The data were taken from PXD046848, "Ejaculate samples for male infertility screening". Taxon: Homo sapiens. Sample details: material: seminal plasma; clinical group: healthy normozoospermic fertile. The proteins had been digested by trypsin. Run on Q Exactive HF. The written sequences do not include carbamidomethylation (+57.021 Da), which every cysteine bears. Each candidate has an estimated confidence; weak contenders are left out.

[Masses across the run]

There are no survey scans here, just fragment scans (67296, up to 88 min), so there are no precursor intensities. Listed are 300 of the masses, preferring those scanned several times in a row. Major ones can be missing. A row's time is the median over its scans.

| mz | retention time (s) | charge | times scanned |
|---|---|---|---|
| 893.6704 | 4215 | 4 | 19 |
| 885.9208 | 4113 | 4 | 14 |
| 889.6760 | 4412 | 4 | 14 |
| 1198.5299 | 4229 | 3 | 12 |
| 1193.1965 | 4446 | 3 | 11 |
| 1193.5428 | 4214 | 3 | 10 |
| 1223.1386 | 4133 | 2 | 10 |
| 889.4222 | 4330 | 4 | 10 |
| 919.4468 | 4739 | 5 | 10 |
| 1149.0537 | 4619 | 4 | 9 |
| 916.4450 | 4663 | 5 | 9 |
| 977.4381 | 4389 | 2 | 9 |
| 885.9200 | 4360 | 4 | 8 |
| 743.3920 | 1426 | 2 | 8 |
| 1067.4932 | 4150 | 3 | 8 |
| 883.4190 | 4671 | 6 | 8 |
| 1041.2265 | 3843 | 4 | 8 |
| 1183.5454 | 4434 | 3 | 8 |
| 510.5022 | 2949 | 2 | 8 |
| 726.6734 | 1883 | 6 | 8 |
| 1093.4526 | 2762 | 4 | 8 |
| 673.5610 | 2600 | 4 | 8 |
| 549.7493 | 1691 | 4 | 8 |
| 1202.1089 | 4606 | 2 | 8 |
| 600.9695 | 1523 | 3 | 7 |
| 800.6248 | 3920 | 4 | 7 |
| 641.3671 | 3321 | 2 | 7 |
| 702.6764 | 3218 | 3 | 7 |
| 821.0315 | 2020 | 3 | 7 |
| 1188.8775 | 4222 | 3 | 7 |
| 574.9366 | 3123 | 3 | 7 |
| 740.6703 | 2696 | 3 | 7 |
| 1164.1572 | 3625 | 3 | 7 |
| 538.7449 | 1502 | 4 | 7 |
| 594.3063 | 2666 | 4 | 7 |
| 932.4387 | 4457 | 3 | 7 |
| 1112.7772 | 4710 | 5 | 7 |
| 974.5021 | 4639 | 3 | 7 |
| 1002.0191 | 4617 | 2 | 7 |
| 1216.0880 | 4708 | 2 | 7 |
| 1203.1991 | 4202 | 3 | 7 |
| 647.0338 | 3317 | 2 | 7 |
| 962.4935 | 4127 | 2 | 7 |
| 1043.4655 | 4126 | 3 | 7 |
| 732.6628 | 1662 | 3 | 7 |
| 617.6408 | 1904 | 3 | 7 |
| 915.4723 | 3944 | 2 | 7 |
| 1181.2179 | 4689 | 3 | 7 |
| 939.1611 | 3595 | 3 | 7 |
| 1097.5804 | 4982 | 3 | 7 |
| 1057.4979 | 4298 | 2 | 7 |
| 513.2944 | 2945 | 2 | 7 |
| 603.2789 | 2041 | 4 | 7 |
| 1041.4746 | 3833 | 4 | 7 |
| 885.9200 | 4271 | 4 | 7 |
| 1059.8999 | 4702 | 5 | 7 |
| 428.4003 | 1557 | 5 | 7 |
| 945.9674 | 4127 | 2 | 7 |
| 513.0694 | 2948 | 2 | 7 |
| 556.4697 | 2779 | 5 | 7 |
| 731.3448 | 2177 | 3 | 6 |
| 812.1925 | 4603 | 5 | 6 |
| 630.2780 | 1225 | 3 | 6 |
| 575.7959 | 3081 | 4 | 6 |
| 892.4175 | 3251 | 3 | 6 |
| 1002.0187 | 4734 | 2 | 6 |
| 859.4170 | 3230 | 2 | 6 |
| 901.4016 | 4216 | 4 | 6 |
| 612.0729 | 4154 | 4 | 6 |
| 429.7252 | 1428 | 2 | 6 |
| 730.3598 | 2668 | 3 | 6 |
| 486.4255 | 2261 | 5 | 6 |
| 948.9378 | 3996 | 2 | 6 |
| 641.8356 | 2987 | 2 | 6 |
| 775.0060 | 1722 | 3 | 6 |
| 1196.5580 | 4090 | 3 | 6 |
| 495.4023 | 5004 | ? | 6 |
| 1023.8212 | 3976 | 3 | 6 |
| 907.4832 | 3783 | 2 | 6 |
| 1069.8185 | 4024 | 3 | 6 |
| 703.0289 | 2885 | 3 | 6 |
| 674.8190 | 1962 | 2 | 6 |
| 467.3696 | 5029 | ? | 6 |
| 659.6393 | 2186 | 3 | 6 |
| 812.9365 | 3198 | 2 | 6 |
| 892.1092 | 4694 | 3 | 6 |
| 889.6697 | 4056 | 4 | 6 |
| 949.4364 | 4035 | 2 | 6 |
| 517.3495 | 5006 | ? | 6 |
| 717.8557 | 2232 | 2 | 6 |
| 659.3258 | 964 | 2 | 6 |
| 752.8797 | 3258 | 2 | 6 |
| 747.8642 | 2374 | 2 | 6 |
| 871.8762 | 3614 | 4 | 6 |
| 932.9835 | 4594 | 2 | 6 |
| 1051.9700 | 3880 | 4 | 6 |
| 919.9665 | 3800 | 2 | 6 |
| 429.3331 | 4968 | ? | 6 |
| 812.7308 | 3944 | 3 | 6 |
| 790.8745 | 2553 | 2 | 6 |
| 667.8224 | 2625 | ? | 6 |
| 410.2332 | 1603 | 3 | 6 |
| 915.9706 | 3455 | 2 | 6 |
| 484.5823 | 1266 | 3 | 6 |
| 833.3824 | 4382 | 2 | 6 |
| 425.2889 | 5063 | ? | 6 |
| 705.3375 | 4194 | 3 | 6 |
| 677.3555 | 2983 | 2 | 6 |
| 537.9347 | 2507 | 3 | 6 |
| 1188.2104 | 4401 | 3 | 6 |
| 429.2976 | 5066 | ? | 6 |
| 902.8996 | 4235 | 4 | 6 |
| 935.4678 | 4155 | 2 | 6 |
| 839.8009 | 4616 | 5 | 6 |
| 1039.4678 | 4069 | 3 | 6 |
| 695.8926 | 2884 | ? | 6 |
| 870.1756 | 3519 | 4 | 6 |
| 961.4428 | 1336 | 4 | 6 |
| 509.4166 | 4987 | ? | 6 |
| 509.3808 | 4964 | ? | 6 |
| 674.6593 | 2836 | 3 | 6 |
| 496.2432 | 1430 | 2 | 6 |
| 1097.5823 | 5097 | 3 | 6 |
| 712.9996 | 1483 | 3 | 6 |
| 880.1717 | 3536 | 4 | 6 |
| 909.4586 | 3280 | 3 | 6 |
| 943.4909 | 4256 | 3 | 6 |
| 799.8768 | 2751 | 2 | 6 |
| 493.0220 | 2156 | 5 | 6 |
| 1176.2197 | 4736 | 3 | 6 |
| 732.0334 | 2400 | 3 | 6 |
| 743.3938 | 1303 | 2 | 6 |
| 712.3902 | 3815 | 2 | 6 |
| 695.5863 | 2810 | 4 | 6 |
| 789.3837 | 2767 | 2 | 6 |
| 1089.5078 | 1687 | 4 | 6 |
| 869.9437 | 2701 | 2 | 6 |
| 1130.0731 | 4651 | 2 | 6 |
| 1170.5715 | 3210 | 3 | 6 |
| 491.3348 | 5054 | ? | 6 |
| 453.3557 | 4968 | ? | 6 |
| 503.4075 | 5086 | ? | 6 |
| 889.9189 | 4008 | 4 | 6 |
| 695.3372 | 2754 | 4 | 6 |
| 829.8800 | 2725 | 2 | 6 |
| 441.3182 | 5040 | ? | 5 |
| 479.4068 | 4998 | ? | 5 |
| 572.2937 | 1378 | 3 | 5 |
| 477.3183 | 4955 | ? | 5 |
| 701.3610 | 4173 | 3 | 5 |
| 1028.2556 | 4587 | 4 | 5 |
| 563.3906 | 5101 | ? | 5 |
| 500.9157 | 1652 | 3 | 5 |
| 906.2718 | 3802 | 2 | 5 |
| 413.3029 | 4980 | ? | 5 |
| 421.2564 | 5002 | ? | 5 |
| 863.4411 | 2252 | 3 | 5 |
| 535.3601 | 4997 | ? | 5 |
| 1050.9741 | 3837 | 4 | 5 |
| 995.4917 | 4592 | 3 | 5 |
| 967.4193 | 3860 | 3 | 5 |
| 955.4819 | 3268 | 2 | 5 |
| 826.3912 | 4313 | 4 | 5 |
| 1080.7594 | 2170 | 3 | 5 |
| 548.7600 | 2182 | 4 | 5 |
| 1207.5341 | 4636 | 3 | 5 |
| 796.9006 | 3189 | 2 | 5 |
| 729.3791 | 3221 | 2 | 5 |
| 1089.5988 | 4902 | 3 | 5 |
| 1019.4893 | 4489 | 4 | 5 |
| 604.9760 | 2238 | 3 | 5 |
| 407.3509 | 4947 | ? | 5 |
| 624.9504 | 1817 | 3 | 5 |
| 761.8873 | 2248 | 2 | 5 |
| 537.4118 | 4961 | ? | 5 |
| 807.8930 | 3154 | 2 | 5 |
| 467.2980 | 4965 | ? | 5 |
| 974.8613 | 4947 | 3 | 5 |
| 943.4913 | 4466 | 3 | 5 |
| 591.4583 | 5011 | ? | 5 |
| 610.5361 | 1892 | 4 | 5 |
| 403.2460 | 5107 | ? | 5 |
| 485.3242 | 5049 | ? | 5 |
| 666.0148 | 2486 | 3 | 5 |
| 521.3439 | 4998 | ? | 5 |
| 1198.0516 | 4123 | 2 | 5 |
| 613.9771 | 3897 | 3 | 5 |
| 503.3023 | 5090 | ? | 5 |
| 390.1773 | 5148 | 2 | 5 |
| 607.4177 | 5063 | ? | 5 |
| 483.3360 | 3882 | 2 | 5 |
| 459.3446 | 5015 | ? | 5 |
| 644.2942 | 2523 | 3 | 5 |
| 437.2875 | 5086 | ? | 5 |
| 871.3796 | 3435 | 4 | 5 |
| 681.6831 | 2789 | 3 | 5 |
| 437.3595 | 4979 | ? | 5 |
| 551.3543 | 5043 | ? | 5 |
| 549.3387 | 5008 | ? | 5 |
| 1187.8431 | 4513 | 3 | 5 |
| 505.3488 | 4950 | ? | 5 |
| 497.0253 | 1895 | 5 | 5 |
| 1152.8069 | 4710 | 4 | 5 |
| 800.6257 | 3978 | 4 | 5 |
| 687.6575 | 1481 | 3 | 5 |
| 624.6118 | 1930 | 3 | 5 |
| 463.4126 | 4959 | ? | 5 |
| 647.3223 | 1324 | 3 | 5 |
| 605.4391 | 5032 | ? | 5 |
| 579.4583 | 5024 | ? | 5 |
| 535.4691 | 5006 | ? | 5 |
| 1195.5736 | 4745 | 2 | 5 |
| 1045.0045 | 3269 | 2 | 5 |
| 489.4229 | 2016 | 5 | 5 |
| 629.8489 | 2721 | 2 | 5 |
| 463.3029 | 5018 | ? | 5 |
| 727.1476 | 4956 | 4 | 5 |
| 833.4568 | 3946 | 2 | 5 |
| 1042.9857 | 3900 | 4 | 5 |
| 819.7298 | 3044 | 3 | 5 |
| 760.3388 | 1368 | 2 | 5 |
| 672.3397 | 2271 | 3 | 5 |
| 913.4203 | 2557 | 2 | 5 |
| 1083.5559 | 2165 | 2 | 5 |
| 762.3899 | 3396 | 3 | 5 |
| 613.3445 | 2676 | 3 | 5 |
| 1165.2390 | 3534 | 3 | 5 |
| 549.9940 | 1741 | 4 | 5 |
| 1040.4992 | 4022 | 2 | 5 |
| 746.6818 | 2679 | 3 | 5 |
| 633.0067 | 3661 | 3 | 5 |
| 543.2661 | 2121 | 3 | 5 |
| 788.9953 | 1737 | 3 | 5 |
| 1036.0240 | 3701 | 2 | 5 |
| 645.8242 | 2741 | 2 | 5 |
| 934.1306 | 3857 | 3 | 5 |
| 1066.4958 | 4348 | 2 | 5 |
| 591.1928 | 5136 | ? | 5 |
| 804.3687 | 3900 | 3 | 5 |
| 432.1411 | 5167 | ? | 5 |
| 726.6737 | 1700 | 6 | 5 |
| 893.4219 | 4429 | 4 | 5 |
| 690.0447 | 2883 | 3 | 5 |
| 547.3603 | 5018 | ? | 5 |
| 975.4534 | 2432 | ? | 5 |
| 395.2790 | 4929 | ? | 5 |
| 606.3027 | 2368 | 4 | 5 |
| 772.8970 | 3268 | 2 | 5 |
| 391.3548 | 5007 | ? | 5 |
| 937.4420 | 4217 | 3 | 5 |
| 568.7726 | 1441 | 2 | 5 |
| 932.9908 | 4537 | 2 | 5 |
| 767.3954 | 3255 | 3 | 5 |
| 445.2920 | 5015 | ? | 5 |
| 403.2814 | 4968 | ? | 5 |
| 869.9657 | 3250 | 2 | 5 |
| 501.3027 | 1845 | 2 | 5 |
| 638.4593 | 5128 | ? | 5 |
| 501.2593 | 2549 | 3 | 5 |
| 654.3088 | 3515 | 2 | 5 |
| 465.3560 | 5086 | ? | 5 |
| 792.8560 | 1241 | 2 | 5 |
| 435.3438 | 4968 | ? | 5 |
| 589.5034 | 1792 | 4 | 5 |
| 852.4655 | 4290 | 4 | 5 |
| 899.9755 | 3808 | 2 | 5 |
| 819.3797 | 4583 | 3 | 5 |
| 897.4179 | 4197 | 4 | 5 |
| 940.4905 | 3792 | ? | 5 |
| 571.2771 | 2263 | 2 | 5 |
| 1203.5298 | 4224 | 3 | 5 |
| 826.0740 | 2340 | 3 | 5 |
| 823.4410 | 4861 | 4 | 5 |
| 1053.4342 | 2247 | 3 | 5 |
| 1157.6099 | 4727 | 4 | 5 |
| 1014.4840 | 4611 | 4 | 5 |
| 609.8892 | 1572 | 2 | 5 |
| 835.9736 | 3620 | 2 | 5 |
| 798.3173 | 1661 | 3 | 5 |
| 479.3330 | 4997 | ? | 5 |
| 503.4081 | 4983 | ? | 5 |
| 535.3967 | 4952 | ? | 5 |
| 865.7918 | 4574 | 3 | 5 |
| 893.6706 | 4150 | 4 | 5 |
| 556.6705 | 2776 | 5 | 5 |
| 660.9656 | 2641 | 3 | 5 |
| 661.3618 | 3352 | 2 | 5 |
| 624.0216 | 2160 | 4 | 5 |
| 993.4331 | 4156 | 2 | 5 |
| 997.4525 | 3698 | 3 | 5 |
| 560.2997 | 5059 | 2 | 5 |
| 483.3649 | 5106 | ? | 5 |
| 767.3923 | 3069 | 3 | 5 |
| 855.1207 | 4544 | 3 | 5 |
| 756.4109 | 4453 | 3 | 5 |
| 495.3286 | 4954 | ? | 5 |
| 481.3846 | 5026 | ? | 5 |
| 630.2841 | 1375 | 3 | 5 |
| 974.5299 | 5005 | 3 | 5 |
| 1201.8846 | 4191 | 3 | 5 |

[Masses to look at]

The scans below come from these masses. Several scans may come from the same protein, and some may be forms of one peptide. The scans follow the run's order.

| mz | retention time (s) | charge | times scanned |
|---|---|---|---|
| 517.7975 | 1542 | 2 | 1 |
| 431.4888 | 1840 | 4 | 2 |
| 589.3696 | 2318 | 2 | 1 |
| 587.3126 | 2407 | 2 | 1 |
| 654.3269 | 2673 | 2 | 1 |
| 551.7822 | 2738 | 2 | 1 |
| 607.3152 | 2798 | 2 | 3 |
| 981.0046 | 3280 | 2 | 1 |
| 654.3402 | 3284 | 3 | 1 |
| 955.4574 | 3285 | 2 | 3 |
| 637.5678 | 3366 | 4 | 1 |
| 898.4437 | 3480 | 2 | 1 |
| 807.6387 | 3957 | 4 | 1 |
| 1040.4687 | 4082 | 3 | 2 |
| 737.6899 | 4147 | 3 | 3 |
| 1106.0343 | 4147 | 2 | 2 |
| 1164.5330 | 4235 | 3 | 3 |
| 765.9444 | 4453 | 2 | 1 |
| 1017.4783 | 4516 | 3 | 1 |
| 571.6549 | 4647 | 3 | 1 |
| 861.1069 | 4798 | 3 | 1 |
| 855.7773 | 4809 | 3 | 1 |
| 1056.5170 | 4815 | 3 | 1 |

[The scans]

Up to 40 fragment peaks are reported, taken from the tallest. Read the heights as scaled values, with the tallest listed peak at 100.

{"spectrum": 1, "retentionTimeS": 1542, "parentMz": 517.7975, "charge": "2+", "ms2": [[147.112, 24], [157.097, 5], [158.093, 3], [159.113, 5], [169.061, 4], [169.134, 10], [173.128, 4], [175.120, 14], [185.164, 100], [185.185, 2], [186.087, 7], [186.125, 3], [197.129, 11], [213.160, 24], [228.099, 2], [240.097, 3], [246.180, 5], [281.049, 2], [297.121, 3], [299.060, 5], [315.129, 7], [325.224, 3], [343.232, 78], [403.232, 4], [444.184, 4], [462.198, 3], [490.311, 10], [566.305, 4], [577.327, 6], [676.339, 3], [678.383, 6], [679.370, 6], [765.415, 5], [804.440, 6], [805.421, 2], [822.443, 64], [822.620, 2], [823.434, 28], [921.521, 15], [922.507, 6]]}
Leading candidate: IVGSTSFPVK
Assignment confidence: 0.99
Source protein: Zona pellucida-binding protein 1 (ZPBP, Q9BS86)
Peak labels: 147.112 is y1+; 246.180 is y2+; 343.232 is y3+; 490.311 is y4+; 577.327 is y5+; 678.383 is y6+; 765.415 is y7+; 822.443 is y8+; 921.521 is y9+; 213.160 is b2+; 325.224 is y3-H2O+; 804.440 is y8-H2O+; 805.421 is y8-NH3+; 185.164 is a2+; 157.097 is int. VG; 169.134 is int. PV-CO; 197.129 is int. PV

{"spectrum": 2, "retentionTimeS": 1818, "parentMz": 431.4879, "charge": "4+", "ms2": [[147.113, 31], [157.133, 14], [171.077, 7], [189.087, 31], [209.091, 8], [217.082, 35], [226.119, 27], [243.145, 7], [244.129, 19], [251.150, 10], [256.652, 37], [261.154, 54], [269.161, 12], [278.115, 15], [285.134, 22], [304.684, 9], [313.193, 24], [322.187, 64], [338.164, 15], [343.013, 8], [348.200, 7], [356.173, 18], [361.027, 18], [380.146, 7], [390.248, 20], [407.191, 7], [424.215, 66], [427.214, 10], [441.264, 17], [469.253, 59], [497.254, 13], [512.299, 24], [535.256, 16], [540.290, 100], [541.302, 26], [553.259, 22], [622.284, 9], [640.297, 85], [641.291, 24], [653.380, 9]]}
Leading candidate: no peptide assigned

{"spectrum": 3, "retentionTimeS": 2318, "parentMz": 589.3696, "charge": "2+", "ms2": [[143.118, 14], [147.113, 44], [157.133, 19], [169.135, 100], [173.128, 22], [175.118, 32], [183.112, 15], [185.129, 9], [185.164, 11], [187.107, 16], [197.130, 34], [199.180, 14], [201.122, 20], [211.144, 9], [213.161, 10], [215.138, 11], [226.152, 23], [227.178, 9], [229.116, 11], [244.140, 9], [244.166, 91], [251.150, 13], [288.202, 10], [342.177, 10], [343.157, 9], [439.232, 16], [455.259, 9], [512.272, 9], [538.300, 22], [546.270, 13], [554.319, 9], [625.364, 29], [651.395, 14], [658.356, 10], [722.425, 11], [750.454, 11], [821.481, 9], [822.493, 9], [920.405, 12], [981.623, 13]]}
Leading candidate: PVGGQVIVAIPK
Assignment confidence: 0.99
Source protein: Beta-mannosidase (MANBA, O00462)
Peak labels: 147.113 is y1+; 244.166 is y2+; 981.623 is y10+; 197.130 is b2+; 439.232 is b5+; 538.300 is b6+; 651.395 is b7+; 750.454 is b8+; 821.481 is b9+; 169.135 is a2+; 226.152 is a3+; 157.133 is int. AI-CO; 185.129 is int. AI; 185.164 is int. VI-CO; 211.144 is int. IP; 213.161 is int. VI; 342.177 is int. VGGQ

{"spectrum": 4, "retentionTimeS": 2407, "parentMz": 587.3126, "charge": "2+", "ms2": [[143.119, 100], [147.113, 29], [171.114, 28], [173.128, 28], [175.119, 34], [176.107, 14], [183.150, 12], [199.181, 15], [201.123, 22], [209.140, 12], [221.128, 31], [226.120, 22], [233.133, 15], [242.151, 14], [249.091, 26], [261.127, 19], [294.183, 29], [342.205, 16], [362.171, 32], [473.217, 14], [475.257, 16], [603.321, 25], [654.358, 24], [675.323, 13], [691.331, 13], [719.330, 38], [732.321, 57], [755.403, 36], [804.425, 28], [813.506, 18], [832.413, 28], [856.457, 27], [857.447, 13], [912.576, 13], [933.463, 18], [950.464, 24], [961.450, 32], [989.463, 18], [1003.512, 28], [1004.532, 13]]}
Leading candidate: GIFTTSSSVFK
Assignment confidence: 0.99
Source protein: Semaphorin-3C (SEMA3C, Q99985)
Peak labels: 147.113 is y1+; 294.183 is y2+; 654.358 is y6+; 755.403 is y7+; 856.457 is y8+; 1003.512 is y9+; 171.114 is b2+; 143.119 is a2+

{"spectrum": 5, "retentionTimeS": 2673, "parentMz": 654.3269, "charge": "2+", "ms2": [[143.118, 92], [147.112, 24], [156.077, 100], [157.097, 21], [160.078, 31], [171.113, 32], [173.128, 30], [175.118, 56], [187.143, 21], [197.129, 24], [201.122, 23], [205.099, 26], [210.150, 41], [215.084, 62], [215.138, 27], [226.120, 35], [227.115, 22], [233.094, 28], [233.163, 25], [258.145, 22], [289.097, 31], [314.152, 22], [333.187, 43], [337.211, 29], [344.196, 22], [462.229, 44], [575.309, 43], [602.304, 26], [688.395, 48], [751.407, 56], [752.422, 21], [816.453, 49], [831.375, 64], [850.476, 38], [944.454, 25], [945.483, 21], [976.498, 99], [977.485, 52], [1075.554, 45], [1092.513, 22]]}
Leading candidate: MTVCQLIEGTR
Assignment confidence: 0.99
Source protein: Probable inactive ribonuclease-like protein 12 (RNASE12, Q5GAN4)
Peak labels: 175.118 is y1+; 333.187 is y3+; 462.229 is y4+; 575.309 is y5+; 688.395 is y6+; 816.453 is y7+; 1075.554 is y9+; 233.094 is b2+; 215.084 is b2-H2O+; 314.152 is b3-H2O+; 205.099 is a2+

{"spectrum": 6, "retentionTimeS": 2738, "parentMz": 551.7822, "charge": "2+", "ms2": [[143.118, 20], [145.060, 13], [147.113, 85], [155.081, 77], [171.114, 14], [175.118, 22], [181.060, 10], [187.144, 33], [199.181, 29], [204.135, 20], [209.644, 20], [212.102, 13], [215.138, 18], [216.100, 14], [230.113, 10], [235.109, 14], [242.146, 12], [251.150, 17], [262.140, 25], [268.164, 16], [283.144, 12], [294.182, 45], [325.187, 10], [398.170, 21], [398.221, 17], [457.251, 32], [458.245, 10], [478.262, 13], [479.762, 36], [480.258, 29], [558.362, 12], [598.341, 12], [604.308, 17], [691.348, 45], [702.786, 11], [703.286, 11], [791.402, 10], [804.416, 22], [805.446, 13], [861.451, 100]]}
Leading candidate: GSPGLSFYFK
Assignment confidence: 0.99
Source protein: Beta-mannosidase (MANBA, O00462)
Peak labels: 147.113 is y1+; 294.182 is y2+; 457.251 is y3+; 604.308 is y4+; 691.348 is y5+; 804.416 is y6+; 861.451 is y7+; 479.762 is y8++; 145.060 is b2+; 143.118 is int. GL-CO; 155.081 is int. PG; 171.114 is int. GL; 235.109 is int. SF; 268.164 is int. PGL; 398.170 is int. SFY

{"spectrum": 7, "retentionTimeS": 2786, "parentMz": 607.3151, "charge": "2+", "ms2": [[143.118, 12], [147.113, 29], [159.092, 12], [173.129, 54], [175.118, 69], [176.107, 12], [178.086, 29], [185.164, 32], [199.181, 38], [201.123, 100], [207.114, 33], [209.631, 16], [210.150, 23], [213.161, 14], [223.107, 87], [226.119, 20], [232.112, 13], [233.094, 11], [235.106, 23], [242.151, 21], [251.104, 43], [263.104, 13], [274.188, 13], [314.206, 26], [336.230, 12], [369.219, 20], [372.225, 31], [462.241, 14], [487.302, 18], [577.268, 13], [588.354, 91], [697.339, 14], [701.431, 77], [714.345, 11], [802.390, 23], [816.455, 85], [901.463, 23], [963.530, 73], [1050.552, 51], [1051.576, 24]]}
Leading candidate: YSFDITNVVR
Assignment confidence: 0.99
Source protein: Beta-mannosidase (MANBA, O00462)
Peak labels: 175.118 is y1+; 274.188 is y2+; 487.302 is y4+; 588.354 is y5+; 701.431 is y6+; 816.455 is y7+; 963.530 is y8+; 1050.552 is y9+; 251.104 is b2+; 233.094 is b2-H2O+; 223.107 is a2+; 263.104 is int. FD

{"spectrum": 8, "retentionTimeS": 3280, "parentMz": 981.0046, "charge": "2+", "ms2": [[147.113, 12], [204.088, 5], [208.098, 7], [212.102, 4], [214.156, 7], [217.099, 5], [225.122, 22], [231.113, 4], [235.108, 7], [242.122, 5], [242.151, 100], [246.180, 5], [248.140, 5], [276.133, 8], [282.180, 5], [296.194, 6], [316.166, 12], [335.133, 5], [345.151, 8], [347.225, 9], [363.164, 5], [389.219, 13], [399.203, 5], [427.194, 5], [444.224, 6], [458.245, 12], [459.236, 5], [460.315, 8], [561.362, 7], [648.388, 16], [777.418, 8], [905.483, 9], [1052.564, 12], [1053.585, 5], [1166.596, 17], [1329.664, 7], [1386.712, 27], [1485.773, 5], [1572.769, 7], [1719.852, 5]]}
Leading candidate: IQFSVGYNFQESTLTVK
Assignment confidence: 0.99
Source protein: Synaptotagmin-7 (SYT7, O43581)
Peak labels: 147.113 is y1+; 246.180 is y2+; 347.225 is y3+; 460.315 is y4+; 561.362 is y5+; 648.388 is y6+; 905.483 is y8+; 1052.564 is y9+; 1166.596 is y10+; 1329.664 is y11+; 1386.712 is y12+; 1485.773 is y13+; 1572.769 is y14+; 1719.852 is y15+; 242.151 is b2+; 389.219 is b3+; 225.122 is b2-NH3+; 458.245 is b4-H2O+; 214.156 is a2+; 235.108 is int. FS; 248.140 is int. QF-CO; 276.133 is int. QF; 335.133 is int. GYN; 363.164 is int. QFS

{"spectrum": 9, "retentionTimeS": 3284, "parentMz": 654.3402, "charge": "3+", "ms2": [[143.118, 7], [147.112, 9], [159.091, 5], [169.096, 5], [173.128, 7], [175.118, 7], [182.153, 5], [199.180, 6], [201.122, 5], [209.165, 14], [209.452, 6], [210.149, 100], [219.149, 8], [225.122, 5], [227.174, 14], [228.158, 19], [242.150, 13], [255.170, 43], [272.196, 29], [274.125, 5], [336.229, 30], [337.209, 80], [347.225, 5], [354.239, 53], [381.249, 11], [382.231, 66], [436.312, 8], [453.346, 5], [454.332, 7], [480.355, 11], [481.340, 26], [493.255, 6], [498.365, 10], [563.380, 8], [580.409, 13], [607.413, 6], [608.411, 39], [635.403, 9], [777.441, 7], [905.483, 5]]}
Same neutral mass as scan 8, at another charge and at about the same time. Shared peaks include that scan's b2+, y1+, y3+ and y8+.
Leading candidate: IQFSVGYNFQESTLTVK
Assignment confidence: 0.90
Source protein: Synaptotagmin-7 (SYT7, O43581)
Peak labels: 147.112 is y1+; 347.225 is y3+; 777.441 is y7+; 905.483 is y8+; 242.150 is b2+; 225.122 is b2-NH3+

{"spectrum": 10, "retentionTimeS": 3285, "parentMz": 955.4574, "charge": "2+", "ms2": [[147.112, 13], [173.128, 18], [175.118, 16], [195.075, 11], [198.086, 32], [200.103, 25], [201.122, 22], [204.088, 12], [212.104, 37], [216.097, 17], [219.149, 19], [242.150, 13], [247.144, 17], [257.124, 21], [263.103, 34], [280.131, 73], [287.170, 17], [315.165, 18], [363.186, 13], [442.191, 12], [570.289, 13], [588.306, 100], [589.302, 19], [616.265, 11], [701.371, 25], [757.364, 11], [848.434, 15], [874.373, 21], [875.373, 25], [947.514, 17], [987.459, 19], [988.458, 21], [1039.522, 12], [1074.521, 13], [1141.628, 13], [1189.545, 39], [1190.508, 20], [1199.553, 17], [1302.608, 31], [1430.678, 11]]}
Leading candidate: GSAVCVYHLSDIQTVFN
Assignment confidence: 0.99
Source protein: Semaphorin-3C (SEMA3C, Q99985)
Peak labels: 280.131 is y2+; 216.097 is b3+; 315.165 is b4+; 874.373 is b8+; 987.459 is b9+; 1074.521 is b10+; 1189.545 is b11+; 1302.608 is b12+; 1430.678 is b13+; 263.103 is y2-NH3+; 198.086 is b3-H2O+; 757.364 is b14-H2O++; 287.170 is a4+; 988.458 is b9+ isotope

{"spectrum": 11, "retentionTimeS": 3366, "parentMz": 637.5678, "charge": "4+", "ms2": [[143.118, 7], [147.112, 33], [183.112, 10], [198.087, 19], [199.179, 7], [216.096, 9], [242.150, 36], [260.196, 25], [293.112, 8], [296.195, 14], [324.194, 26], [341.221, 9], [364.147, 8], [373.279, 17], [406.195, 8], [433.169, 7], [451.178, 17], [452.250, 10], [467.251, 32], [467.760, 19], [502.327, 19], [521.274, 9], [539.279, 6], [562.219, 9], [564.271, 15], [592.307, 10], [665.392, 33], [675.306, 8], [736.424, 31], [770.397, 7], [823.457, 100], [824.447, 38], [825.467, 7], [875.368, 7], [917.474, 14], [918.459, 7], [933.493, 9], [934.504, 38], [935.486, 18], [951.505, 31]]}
Leading candidate: GSAVCVYHLSDIQTVFNGPFAHK
Assignment confidence: 0.60
Other contenders: other (prob. 0.40)
Source protein: Semaphorin-3C (SEMA3C, Q99985), if the peptide is right
Peak labels: 147.112 is y1+; 770.397 is y7+; 917.474 is y8+; 216.096 is b3+; 198.087 is b3-H2O+

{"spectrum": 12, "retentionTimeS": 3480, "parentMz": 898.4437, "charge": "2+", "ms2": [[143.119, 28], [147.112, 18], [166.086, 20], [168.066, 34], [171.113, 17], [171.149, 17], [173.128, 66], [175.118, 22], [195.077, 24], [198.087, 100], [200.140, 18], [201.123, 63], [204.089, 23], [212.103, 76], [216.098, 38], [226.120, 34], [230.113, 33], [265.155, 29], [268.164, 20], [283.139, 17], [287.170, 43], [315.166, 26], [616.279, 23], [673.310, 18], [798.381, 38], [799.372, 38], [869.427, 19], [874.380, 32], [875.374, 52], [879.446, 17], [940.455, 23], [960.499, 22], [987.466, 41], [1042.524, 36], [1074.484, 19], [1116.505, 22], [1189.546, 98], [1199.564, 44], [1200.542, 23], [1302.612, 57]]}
Against scan 10, the neutral mass is about 114.03 Da lighter. Recurring here: scan 10's b3+, b4+, b8+, b9+, b11+ and b12+.
Leading candidate: GSAVCVYHLSDIQTVF
Assignment confidence: 0.99
Source protein: Semaphorin-3C (SEMA3C, Q99985)
Peak labels: 166.086 is y1+; 265.155 is y2+; 216.098 is b3+; 315.166 is b4+; 874.380 is b8+; 987.466 is b9+; 1189.546 is b11+; 1302.612 is b12+; 1042.524 is y9-NH3+; 198.087 is b3-H2O+; 287.170 is a4+

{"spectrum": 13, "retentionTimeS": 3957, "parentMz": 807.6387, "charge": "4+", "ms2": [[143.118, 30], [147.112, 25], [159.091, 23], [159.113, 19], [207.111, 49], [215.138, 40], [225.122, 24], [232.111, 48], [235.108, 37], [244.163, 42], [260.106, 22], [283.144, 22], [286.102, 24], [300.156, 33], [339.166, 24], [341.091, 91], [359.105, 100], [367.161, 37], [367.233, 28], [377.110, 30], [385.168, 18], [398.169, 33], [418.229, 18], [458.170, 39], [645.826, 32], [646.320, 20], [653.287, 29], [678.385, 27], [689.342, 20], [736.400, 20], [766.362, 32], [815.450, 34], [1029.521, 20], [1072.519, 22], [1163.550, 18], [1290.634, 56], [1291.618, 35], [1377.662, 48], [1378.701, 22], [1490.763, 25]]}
Leading candidate: ESCVVSFYLSADHELLSPTNYHFLSSPK
Assignment confidence: 0.90
Source protein: Beta-mannosidase (MANBA, O00462)
Peak labels: 147.112 is y1+; 244.163 is y2+; 418.229 is y4+; 678.385 is y6+; 815.450 is y7+; 1290.634 is y11+; 645.826 is y11++; 1377.662 is y12+; 689.342 is y12++; 1490.763 is y13+; 377.110 is b3+; 359.105 is b3-H2O+; 458.170 is b4-H2O+; 398.169 is int. SFY

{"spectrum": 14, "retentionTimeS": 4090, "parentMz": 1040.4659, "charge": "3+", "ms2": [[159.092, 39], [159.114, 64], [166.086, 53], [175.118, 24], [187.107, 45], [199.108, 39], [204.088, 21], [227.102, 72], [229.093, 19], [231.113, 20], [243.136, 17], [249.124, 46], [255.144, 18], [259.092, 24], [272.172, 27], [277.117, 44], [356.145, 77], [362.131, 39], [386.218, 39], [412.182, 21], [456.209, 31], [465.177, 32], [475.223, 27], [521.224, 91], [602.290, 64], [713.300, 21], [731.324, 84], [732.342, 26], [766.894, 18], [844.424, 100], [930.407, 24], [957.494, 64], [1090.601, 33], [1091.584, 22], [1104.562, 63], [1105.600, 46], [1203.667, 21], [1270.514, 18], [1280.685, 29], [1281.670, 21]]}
Leading candidate: SVTDEDGPETHFDELEDVFLLETDNPR
Assignment confidence: 0.90
Source protein: Semaphorin-3C (SEMA3C, Q99985)
Peak labels: 175.118 is y1+; 272.172 is y2+; 386.218 is y3+; 602.290 is y5+; 731.324 is y6+; 844.424 is y7+; 957.494 is y8+; 1104.562 is y9+; 187.107 is b2+; 255.144 is y2-NH3+; 159.114 is a2+

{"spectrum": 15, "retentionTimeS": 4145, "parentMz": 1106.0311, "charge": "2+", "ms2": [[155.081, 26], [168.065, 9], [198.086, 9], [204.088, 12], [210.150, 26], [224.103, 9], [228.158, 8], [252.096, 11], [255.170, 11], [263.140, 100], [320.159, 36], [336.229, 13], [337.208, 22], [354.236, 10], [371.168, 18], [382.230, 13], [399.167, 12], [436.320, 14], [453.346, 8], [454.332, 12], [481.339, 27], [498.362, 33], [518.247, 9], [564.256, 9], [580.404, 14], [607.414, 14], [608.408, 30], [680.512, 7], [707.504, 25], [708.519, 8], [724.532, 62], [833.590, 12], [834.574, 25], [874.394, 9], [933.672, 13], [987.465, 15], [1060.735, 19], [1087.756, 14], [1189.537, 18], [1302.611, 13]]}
Compared with scan 10, the neutral mass is about 301.15 Da heavier. The peaks in common include that scan's b9+, b11+ and b12+.
Leading candidate: GSAVCVYHLSDIQTVFNGPF
Assignment confidence: 0.90
Source protein: Semaphorin-3C (SEMA3C, Q99985)
Peak labels: 263.140 is y2+; 320.159 is y3+; 874.394 is b8+; 987.465 is b9+; 1189.537 is b11+; 1302.611 is b12+; 564.256 is y5-NH3+; 198.086 is b3-H2O+

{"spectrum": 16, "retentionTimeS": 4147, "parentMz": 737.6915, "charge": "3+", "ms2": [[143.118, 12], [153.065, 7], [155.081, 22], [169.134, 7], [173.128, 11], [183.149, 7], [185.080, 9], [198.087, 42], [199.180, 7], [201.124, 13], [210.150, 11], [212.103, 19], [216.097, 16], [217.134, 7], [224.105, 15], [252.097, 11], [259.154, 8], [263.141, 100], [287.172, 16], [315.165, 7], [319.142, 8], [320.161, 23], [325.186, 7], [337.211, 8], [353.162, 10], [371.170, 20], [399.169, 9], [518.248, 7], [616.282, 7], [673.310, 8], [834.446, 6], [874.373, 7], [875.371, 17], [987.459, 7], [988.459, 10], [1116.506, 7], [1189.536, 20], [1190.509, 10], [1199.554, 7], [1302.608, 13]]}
The same neutral mass as scan 15, in a different charge state and at about the same time. Recurring here: scan 15's b8+, b9+, b11+, b12+, y2+ and y3+.
Leading candidate: GSAVCVYHLSDIQTVFNGPF
Assignment confidence: 0.90
Source protein: Semaphorin-3C (SEMA3C, Q99985)
Peak labels: 263.141 is y2+; 320.161 is y3+; 216.097 is b3+; 315.165 is b4+; 874.373 is b8+; 987.459 is b9+; 1189.536 is b11+; 1302.608 is b12+; 198.087 is b3-H2O+; 287.172 is a4+; 155.081 is int. GP; 173.128 is int. LS-CO; 201.124 is int. LS

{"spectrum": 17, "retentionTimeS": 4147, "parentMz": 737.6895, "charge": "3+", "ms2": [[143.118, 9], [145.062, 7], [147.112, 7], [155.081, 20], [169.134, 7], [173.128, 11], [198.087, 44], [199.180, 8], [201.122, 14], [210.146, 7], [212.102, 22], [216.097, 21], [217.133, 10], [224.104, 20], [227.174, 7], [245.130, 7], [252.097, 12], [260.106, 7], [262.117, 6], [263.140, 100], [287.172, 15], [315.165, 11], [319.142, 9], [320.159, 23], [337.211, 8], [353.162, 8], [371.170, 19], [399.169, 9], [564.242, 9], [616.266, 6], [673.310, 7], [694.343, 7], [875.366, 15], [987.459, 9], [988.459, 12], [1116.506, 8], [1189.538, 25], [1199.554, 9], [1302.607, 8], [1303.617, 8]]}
Same neutral mass as scan 15, at another charge and at about the same time. Shared peaks include scan 15's b9+, b11+, b12+, y2+ and y3+.
Leading candidate: GSAVCVYHLSDIQTVFNGPF
Assignment confidence: 0.90
Source protein: Semaphorin-3C (SEMA3C, Q99985)
Peak labels: 263.140 is y2+; 320.159 is y3+; 145.062 is b2+; 216.097 is b3+; 315.165 is b4+; 987.459 is b9+; 1189.538 is b11+; 1302.607 is b12+; 245.130 is y2-H2O+; 564.242 is y5-NH3+; 198.087 is b3-H2O+; 287.172 is a4+; 155.081 is int. GP; 173.128 is int. LS-CO; 201.122 is int. LS; 260.106 is int. VC; 262.117 is int. FN; 319.142 is int. FNG; 1303.617 is b12+ isotope

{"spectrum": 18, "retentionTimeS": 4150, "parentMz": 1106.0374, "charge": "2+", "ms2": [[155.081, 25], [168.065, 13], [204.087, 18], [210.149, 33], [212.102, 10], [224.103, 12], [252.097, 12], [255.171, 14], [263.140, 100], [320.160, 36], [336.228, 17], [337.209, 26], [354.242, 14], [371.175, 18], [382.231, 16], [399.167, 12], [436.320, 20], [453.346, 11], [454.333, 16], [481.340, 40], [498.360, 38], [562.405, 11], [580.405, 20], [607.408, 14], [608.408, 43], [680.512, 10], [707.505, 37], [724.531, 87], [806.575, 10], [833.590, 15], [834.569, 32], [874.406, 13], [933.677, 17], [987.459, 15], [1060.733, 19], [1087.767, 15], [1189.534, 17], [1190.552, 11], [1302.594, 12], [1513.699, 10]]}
Same neutral mass as scan 16, in a different charge state and at about the same time. The peaks in common include that scan's b9+, b11+, b12+, y2+ and y3+.
Leading candidate: GSAVCVYHLSDIQTVFNGPF
Assignment confidence: 0.80
Other contenders: other (prob. 0.20)
Source protein: Semaphorin-3C (SEMA3C, Q99985), if the peptide is right
Peak labels: 263.140 is y2+; 320.160 is y3+; 987.459 is b9+; 1189.534 is b11+; 1302.594 is b12+; 1513.699 is b14-H2O+

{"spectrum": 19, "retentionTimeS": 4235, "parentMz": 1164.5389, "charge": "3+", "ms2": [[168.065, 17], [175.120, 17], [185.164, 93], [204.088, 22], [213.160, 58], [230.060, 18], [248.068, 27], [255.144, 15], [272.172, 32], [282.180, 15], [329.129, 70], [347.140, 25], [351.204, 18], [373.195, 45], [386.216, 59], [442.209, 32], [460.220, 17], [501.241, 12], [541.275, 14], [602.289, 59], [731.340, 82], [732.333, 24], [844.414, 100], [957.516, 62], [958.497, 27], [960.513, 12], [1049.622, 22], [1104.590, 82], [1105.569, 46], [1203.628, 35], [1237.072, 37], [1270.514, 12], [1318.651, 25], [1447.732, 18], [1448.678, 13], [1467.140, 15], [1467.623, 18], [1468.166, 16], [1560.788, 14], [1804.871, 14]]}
Against scan 14, the neutral mass is about 372.22 Da heavier. Recurring here: scan 14's y1+, y2+, y3+, y5+, y6+, y7+ and y8+.
Leading candidate: LVCSVTDEDGPETHFDELEDVFLLETDNPR
Assignment confidence: 0.90
Source protein: Semaphorin-3C (SEMA3C, Q99985)
Peak labels: 175.120 is y1+; 272.172 is y2+; 386.216 is y3+; 501.241 is y4+; 602.289 is y5+; 731.340 is y6+; 844.414 is y7+; 957.516 is y8+; 1104.590 is y9+; 1203.628 is y10+; 1318.651 is y11+; 1447.732 is y12+; 1560.788 is y13+; 1804.871 is y15+; 1237.072 is y21++; 1467.140 is y25++; 213.160 is b2+; 373.195 is b3+; 460.220 is b4+; 255.144 is y2-NH3+; 442.209 is b4-H2O+; 541.275 is b5-H2O+; 185.164 is a2+; 230.060 is int. CS-H2O; 248.068 is int. CS; 329.129 is int. VCS-H2O; 347.140 is int. VCS

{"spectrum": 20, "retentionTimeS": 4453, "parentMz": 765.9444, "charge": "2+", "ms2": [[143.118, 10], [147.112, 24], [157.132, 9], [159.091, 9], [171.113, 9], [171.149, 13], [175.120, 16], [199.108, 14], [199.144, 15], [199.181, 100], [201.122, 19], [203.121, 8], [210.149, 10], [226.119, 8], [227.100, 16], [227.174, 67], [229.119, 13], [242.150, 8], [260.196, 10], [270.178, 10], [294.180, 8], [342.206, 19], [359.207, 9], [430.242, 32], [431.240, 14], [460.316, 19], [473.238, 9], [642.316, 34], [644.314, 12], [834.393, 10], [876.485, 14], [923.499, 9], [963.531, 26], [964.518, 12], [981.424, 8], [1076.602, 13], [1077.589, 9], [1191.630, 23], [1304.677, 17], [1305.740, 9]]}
Leading candidate: LLLDLSCE(+14.02)ISLLK
Assignment confidence: 0.85
Other contenders: other (prob. 0.15)
Source protein: Zona pellucida-binding protein 1 (ZPBP, Q9BS86)
Peak labels: 147.112 is y1+; 260.196 is y2+; 460.316 is y4+; 876.485 is y7+; 963.531 is y8+; 1076.602 is y9+; 1191.630 is y10+; 227.174 is b2+; 199.181 is a2+; 201.122 is int. LS; 229.119 is int. LD

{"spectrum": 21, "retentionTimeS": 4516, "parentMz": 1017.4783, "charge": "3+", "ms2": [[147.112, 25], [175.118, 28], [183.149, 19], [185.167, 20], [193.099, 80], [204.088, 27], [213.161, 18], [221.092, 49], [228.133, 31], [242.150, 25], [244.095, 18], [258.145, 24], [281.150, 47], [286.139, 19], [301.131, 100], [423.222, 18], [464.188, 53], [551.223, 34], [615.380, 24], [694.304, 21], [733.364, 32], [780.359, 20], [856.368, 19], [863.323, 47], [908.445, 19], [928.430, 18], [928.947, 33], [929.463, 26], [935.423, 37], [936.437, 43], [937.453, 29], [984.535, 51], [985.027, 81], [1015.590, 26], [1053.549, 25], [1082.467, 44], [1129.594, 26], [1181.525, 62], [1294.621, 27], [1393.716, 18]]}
Leading candidate: YHYSPTEGFVLVTCDDLRPDSFLGYV
Assignment confidence: 0.90
Source protein: Probable inactive ribonuclease-like protein 12 (RNASE12, Q5GAN4)
Peak labels: 281.150 is y2+; 1053.549 is y9+; 301.131 is b2+; 464.188 is b3+; 551.223 is b4+; 1082.467 is b9+; 1181.525 is b10+; 1294.621 is b11+; 286.139 is int. SPT

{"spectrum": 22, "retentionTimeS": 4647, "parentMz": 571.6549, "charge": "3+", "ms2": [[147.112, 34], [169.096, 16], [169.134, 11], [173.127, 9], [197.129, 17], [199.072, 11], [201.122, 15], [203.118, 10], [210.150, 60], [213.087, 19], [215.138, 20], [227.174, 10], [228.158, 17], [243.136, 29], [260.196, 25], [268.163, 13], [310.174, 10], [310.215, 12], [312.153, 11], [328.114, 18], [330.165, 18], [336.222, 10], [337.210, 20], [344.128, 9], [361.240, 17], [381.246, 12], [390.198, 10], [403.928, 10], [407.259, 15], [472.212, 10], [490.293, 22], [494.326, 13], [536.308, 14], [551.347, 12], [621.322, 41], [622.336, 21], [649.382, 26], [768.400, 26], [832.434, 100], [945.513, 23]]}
Leading candidate: APVILGSPDDVLEFLK
Assignment confidence: 0.99
Source protein: Fructose-1,6-bisphosphatase 1 (FBP1, P09467)
Peak labels: 147.112 is y1+; 260.196 is y2+; 407.259 is y3+; 536.308 is y4+; 649.382 is y5+; 169.096 is b2+; 268.163 is b3+; 381.246 is b4+; 494.326 is b5+; 551.347 is b6+; 832.434 is b9-H2O+; 328.114 is int. PDD; 390.198 is int. LEF

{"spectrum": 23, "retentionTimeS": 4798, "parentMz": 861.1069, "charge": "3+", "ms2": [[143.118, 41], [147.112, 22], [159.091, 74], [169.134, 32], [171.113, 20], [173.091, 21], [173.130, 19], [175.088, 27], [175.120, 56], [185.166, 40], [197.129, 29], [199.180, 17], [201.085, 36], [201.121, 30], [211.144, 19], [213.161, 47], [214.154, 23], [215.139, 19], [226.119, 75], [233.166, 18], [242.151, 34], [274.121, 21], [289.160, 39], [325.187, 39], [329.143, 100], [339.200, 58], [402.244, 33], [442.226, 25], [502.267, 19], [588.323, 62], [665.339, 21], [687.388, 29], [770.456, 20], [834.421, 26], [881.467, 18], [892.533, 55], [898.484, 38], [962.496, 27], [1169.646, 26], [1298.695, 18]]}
Leading candidate: AEQLPQIYYIEGTLQM(+15.99)VWINR
Assignment confidence: 0.99
Source protein: Zona pellucida-binding protein 1 (ZPBP, Q9BS86)
Peak labels: 175.120 is y1+; 289.160 is y2+; 402.244 is y3+; 588.323 is y4+; 687.388 is y5+; 834.421 is y6+; 962.496 is y7+; 201.085 is b2+; 329.143 is b3+; 442.226 is b4+; 898.484 is y7-CH4SO+; 173.091 is a2+; 339.200 is int. QLP; 502.267 is int. PQIY; 159.091 is immonium W

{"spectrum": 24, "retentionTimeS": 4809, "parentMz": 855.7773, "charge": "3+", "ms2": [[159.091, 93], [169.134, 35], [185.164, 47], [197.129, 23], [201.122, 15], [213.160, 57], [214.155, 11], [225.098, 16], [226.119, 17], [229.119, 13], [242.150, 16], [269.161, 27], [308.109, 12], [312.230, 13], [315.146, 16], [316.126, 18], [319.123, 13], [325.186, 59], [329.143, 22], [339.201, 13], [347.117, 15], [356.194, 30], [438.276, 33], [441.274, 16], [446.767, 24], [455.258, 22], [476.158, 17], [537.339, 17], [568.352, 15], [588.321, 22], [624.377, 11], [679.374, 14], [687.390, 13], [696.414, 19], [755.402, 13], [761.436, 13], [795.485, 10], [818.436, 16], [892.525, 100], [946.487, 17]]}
Relative to scan 23, this peptide measures about 15.99 Da lighter. Recurring here: that scan's b3+, y4+ and y5+. Shifted by that mass: scan 23's y6+ to 818.436, y7+ to 946.487.
Leading candidate: AEQLPQIYYIEGTLQMVWINR
Assignment confidence: 0.90
Source protein: Zona pellucida-binding protein 1 (ZPBP, Q9BS86)
Peak labels: 588.321 is y4+; 687.390 is y5+; 818.436 is y6+; 946.487 is y7+; 329.143 is b3+; 159.091 is immonium W

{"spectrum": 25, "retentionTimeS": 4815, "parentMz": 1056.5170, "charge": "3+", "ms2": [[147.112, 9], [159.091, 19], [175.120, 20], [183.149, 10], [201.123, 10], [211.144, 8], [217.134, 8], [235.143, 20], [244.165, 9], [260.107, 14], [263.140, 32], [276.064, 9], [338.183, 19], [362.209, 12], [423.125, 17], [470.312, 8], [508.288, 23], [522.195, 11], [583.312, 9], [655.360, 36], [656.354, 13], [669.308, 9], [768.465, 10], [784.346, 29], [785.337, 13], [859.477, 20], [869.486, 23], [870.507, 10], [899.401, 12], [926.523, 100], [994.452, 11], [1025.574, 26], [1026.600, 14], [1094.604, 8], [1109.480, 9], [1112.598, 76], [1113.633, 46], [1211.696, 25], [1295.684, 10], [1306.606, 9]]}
Leading candidate: YVVCFDPLDGSSNIDCLVSVGTIFGIYR as its M+1 isotope
Assignment confidence: 0.95
Source protein: Fructose-1,6-bisphosphatase 1 (FBP1, P09467)
Peak labels: 175.120 is y1+; 338.183 is y2+; 508.288 is y4+; 655.360 is y5+; 869.486 is y7+; 926.523 is y8+; 1025.574 is y9+; 1112.598 is y10+; 1211.696 is y11+; 263.140 is b2+; 362.209 is b3+; 669.308 is b5+; 784.346 is b6+; 994.452 is b8+; 1109.480 is b9+; 1094.604 is y10-H2O+; 235.143 is a2+; 183.149 is int. PL-CO; 211.144 is int. PL; 260.107 is int. VC; 276.064 is int. DC

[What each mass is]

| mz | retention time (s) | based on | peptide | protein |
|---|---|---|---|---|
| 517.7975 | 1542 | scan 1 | IVGSTSFPVK | ZPBP |
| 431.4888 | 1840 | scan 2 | unknown | - |
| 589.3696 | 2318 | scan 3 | PVGGQVIVAIPK | MANBA |
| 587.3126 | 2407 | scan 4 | GIFTTSSSVFK | SEMA3C |
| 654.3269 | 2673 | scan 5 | MTVCQLIEGTR | RNASE12 |
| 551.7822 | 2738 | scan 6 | GSPGLSFYFK | MANBA |
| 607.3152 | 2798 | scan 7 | YSFDITNVVR | MANBA |
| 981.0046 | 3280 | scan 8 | IQFSVGYNFQESTLTVK | SYT7 |
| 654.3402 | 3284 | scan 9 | IQFSVGYNFQESTLTVK | SYT7 |
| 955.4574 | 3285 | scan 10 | GSAVCVYHLSDIQTVFN | SEMA3C |
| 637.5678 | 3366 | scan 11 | GSAVCVYHLSDIQTVFNGPFAHK (uncertain) | SEMA3C, if the peptide is right |
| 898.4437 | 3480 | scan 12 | GSAVCVYHLSDIQTVF | SEMA3C |
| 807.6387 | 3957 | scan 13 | ESCVVSFYLSADHELLSPTNYHFLSSPK | MANBA |
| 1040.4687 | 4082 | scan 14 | SVTDEDGPETHFDELEDVFLLETDNPR | SEMA3C |
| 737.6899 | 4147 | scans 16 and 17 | GSAVCVYHLSDIQTVFNGPF | SEMA3C |
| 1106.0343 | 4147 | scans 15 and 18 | GSAVCVYHLSDIQTVFNGPF | SEMA3C |
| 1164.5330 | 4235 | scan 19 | LVCSVTDEDGPETHFDELEDVFLLETDNPR | SEMA3C |
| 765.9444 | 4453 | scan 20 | LLLDLSCE(+14.02)ISLLK | ZPBP |
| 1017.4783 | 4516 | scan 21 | YHYSPTEGFVLVTCDDLRPDSFLGYV | RNASE12 |
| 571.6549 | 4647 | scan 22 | APVILGSPDDVLEFLK | FBP1 |
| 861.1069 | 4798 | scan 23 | AEQLPQIYYIEGTLQM(+15.99)VWINR | ZPBP |
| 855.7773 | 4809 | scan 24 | AEQLPQIYYIEGTLQMVWINR | ZPBP |
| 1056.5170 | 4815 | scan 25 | YVVCFDPLDGSSNIDCLVSVGTIFGIYR as its M+1 isotope | FBP1 |

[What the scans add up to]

- Scans 1, 20, 23 and 24: 3 peptides of Zona pellucida-binding protein 1 (ZPBP, Q9BS86). These scans cover residues 62-71, 201-213 and 281-301 of its 351 residues.
- Scans 3, 6, 7 and 13: 4 peptides of Beta-mannosidase (MANBA, O00462). These scans cover residues 126-135, 246-257, 335-344 and 767-794 of its 879 residues.
- Scans 4, 10, 12, 14, 15, 16, 17 and 19: 6 peptides of Semaphorin-3C (SEMA3C, Q99985). These scans cover residues 288-317 and 323-353 of its 751 residues. Scans 11 and 18 may belong here too.
- Scans 5 and 21: 2 peptides of Probable inactive ribonuclease-like protein 12 (RNASE12, Q5GAN4). These scans cover residues 105-115 and 121-146 of its 147 residues.
- Scans 22 and 25: 2 peptides of Fructose-1,6-bisphosphatase 1 (FBP1, P09467). These scans cover residues 114-141 and 315-330 of its 338 residues.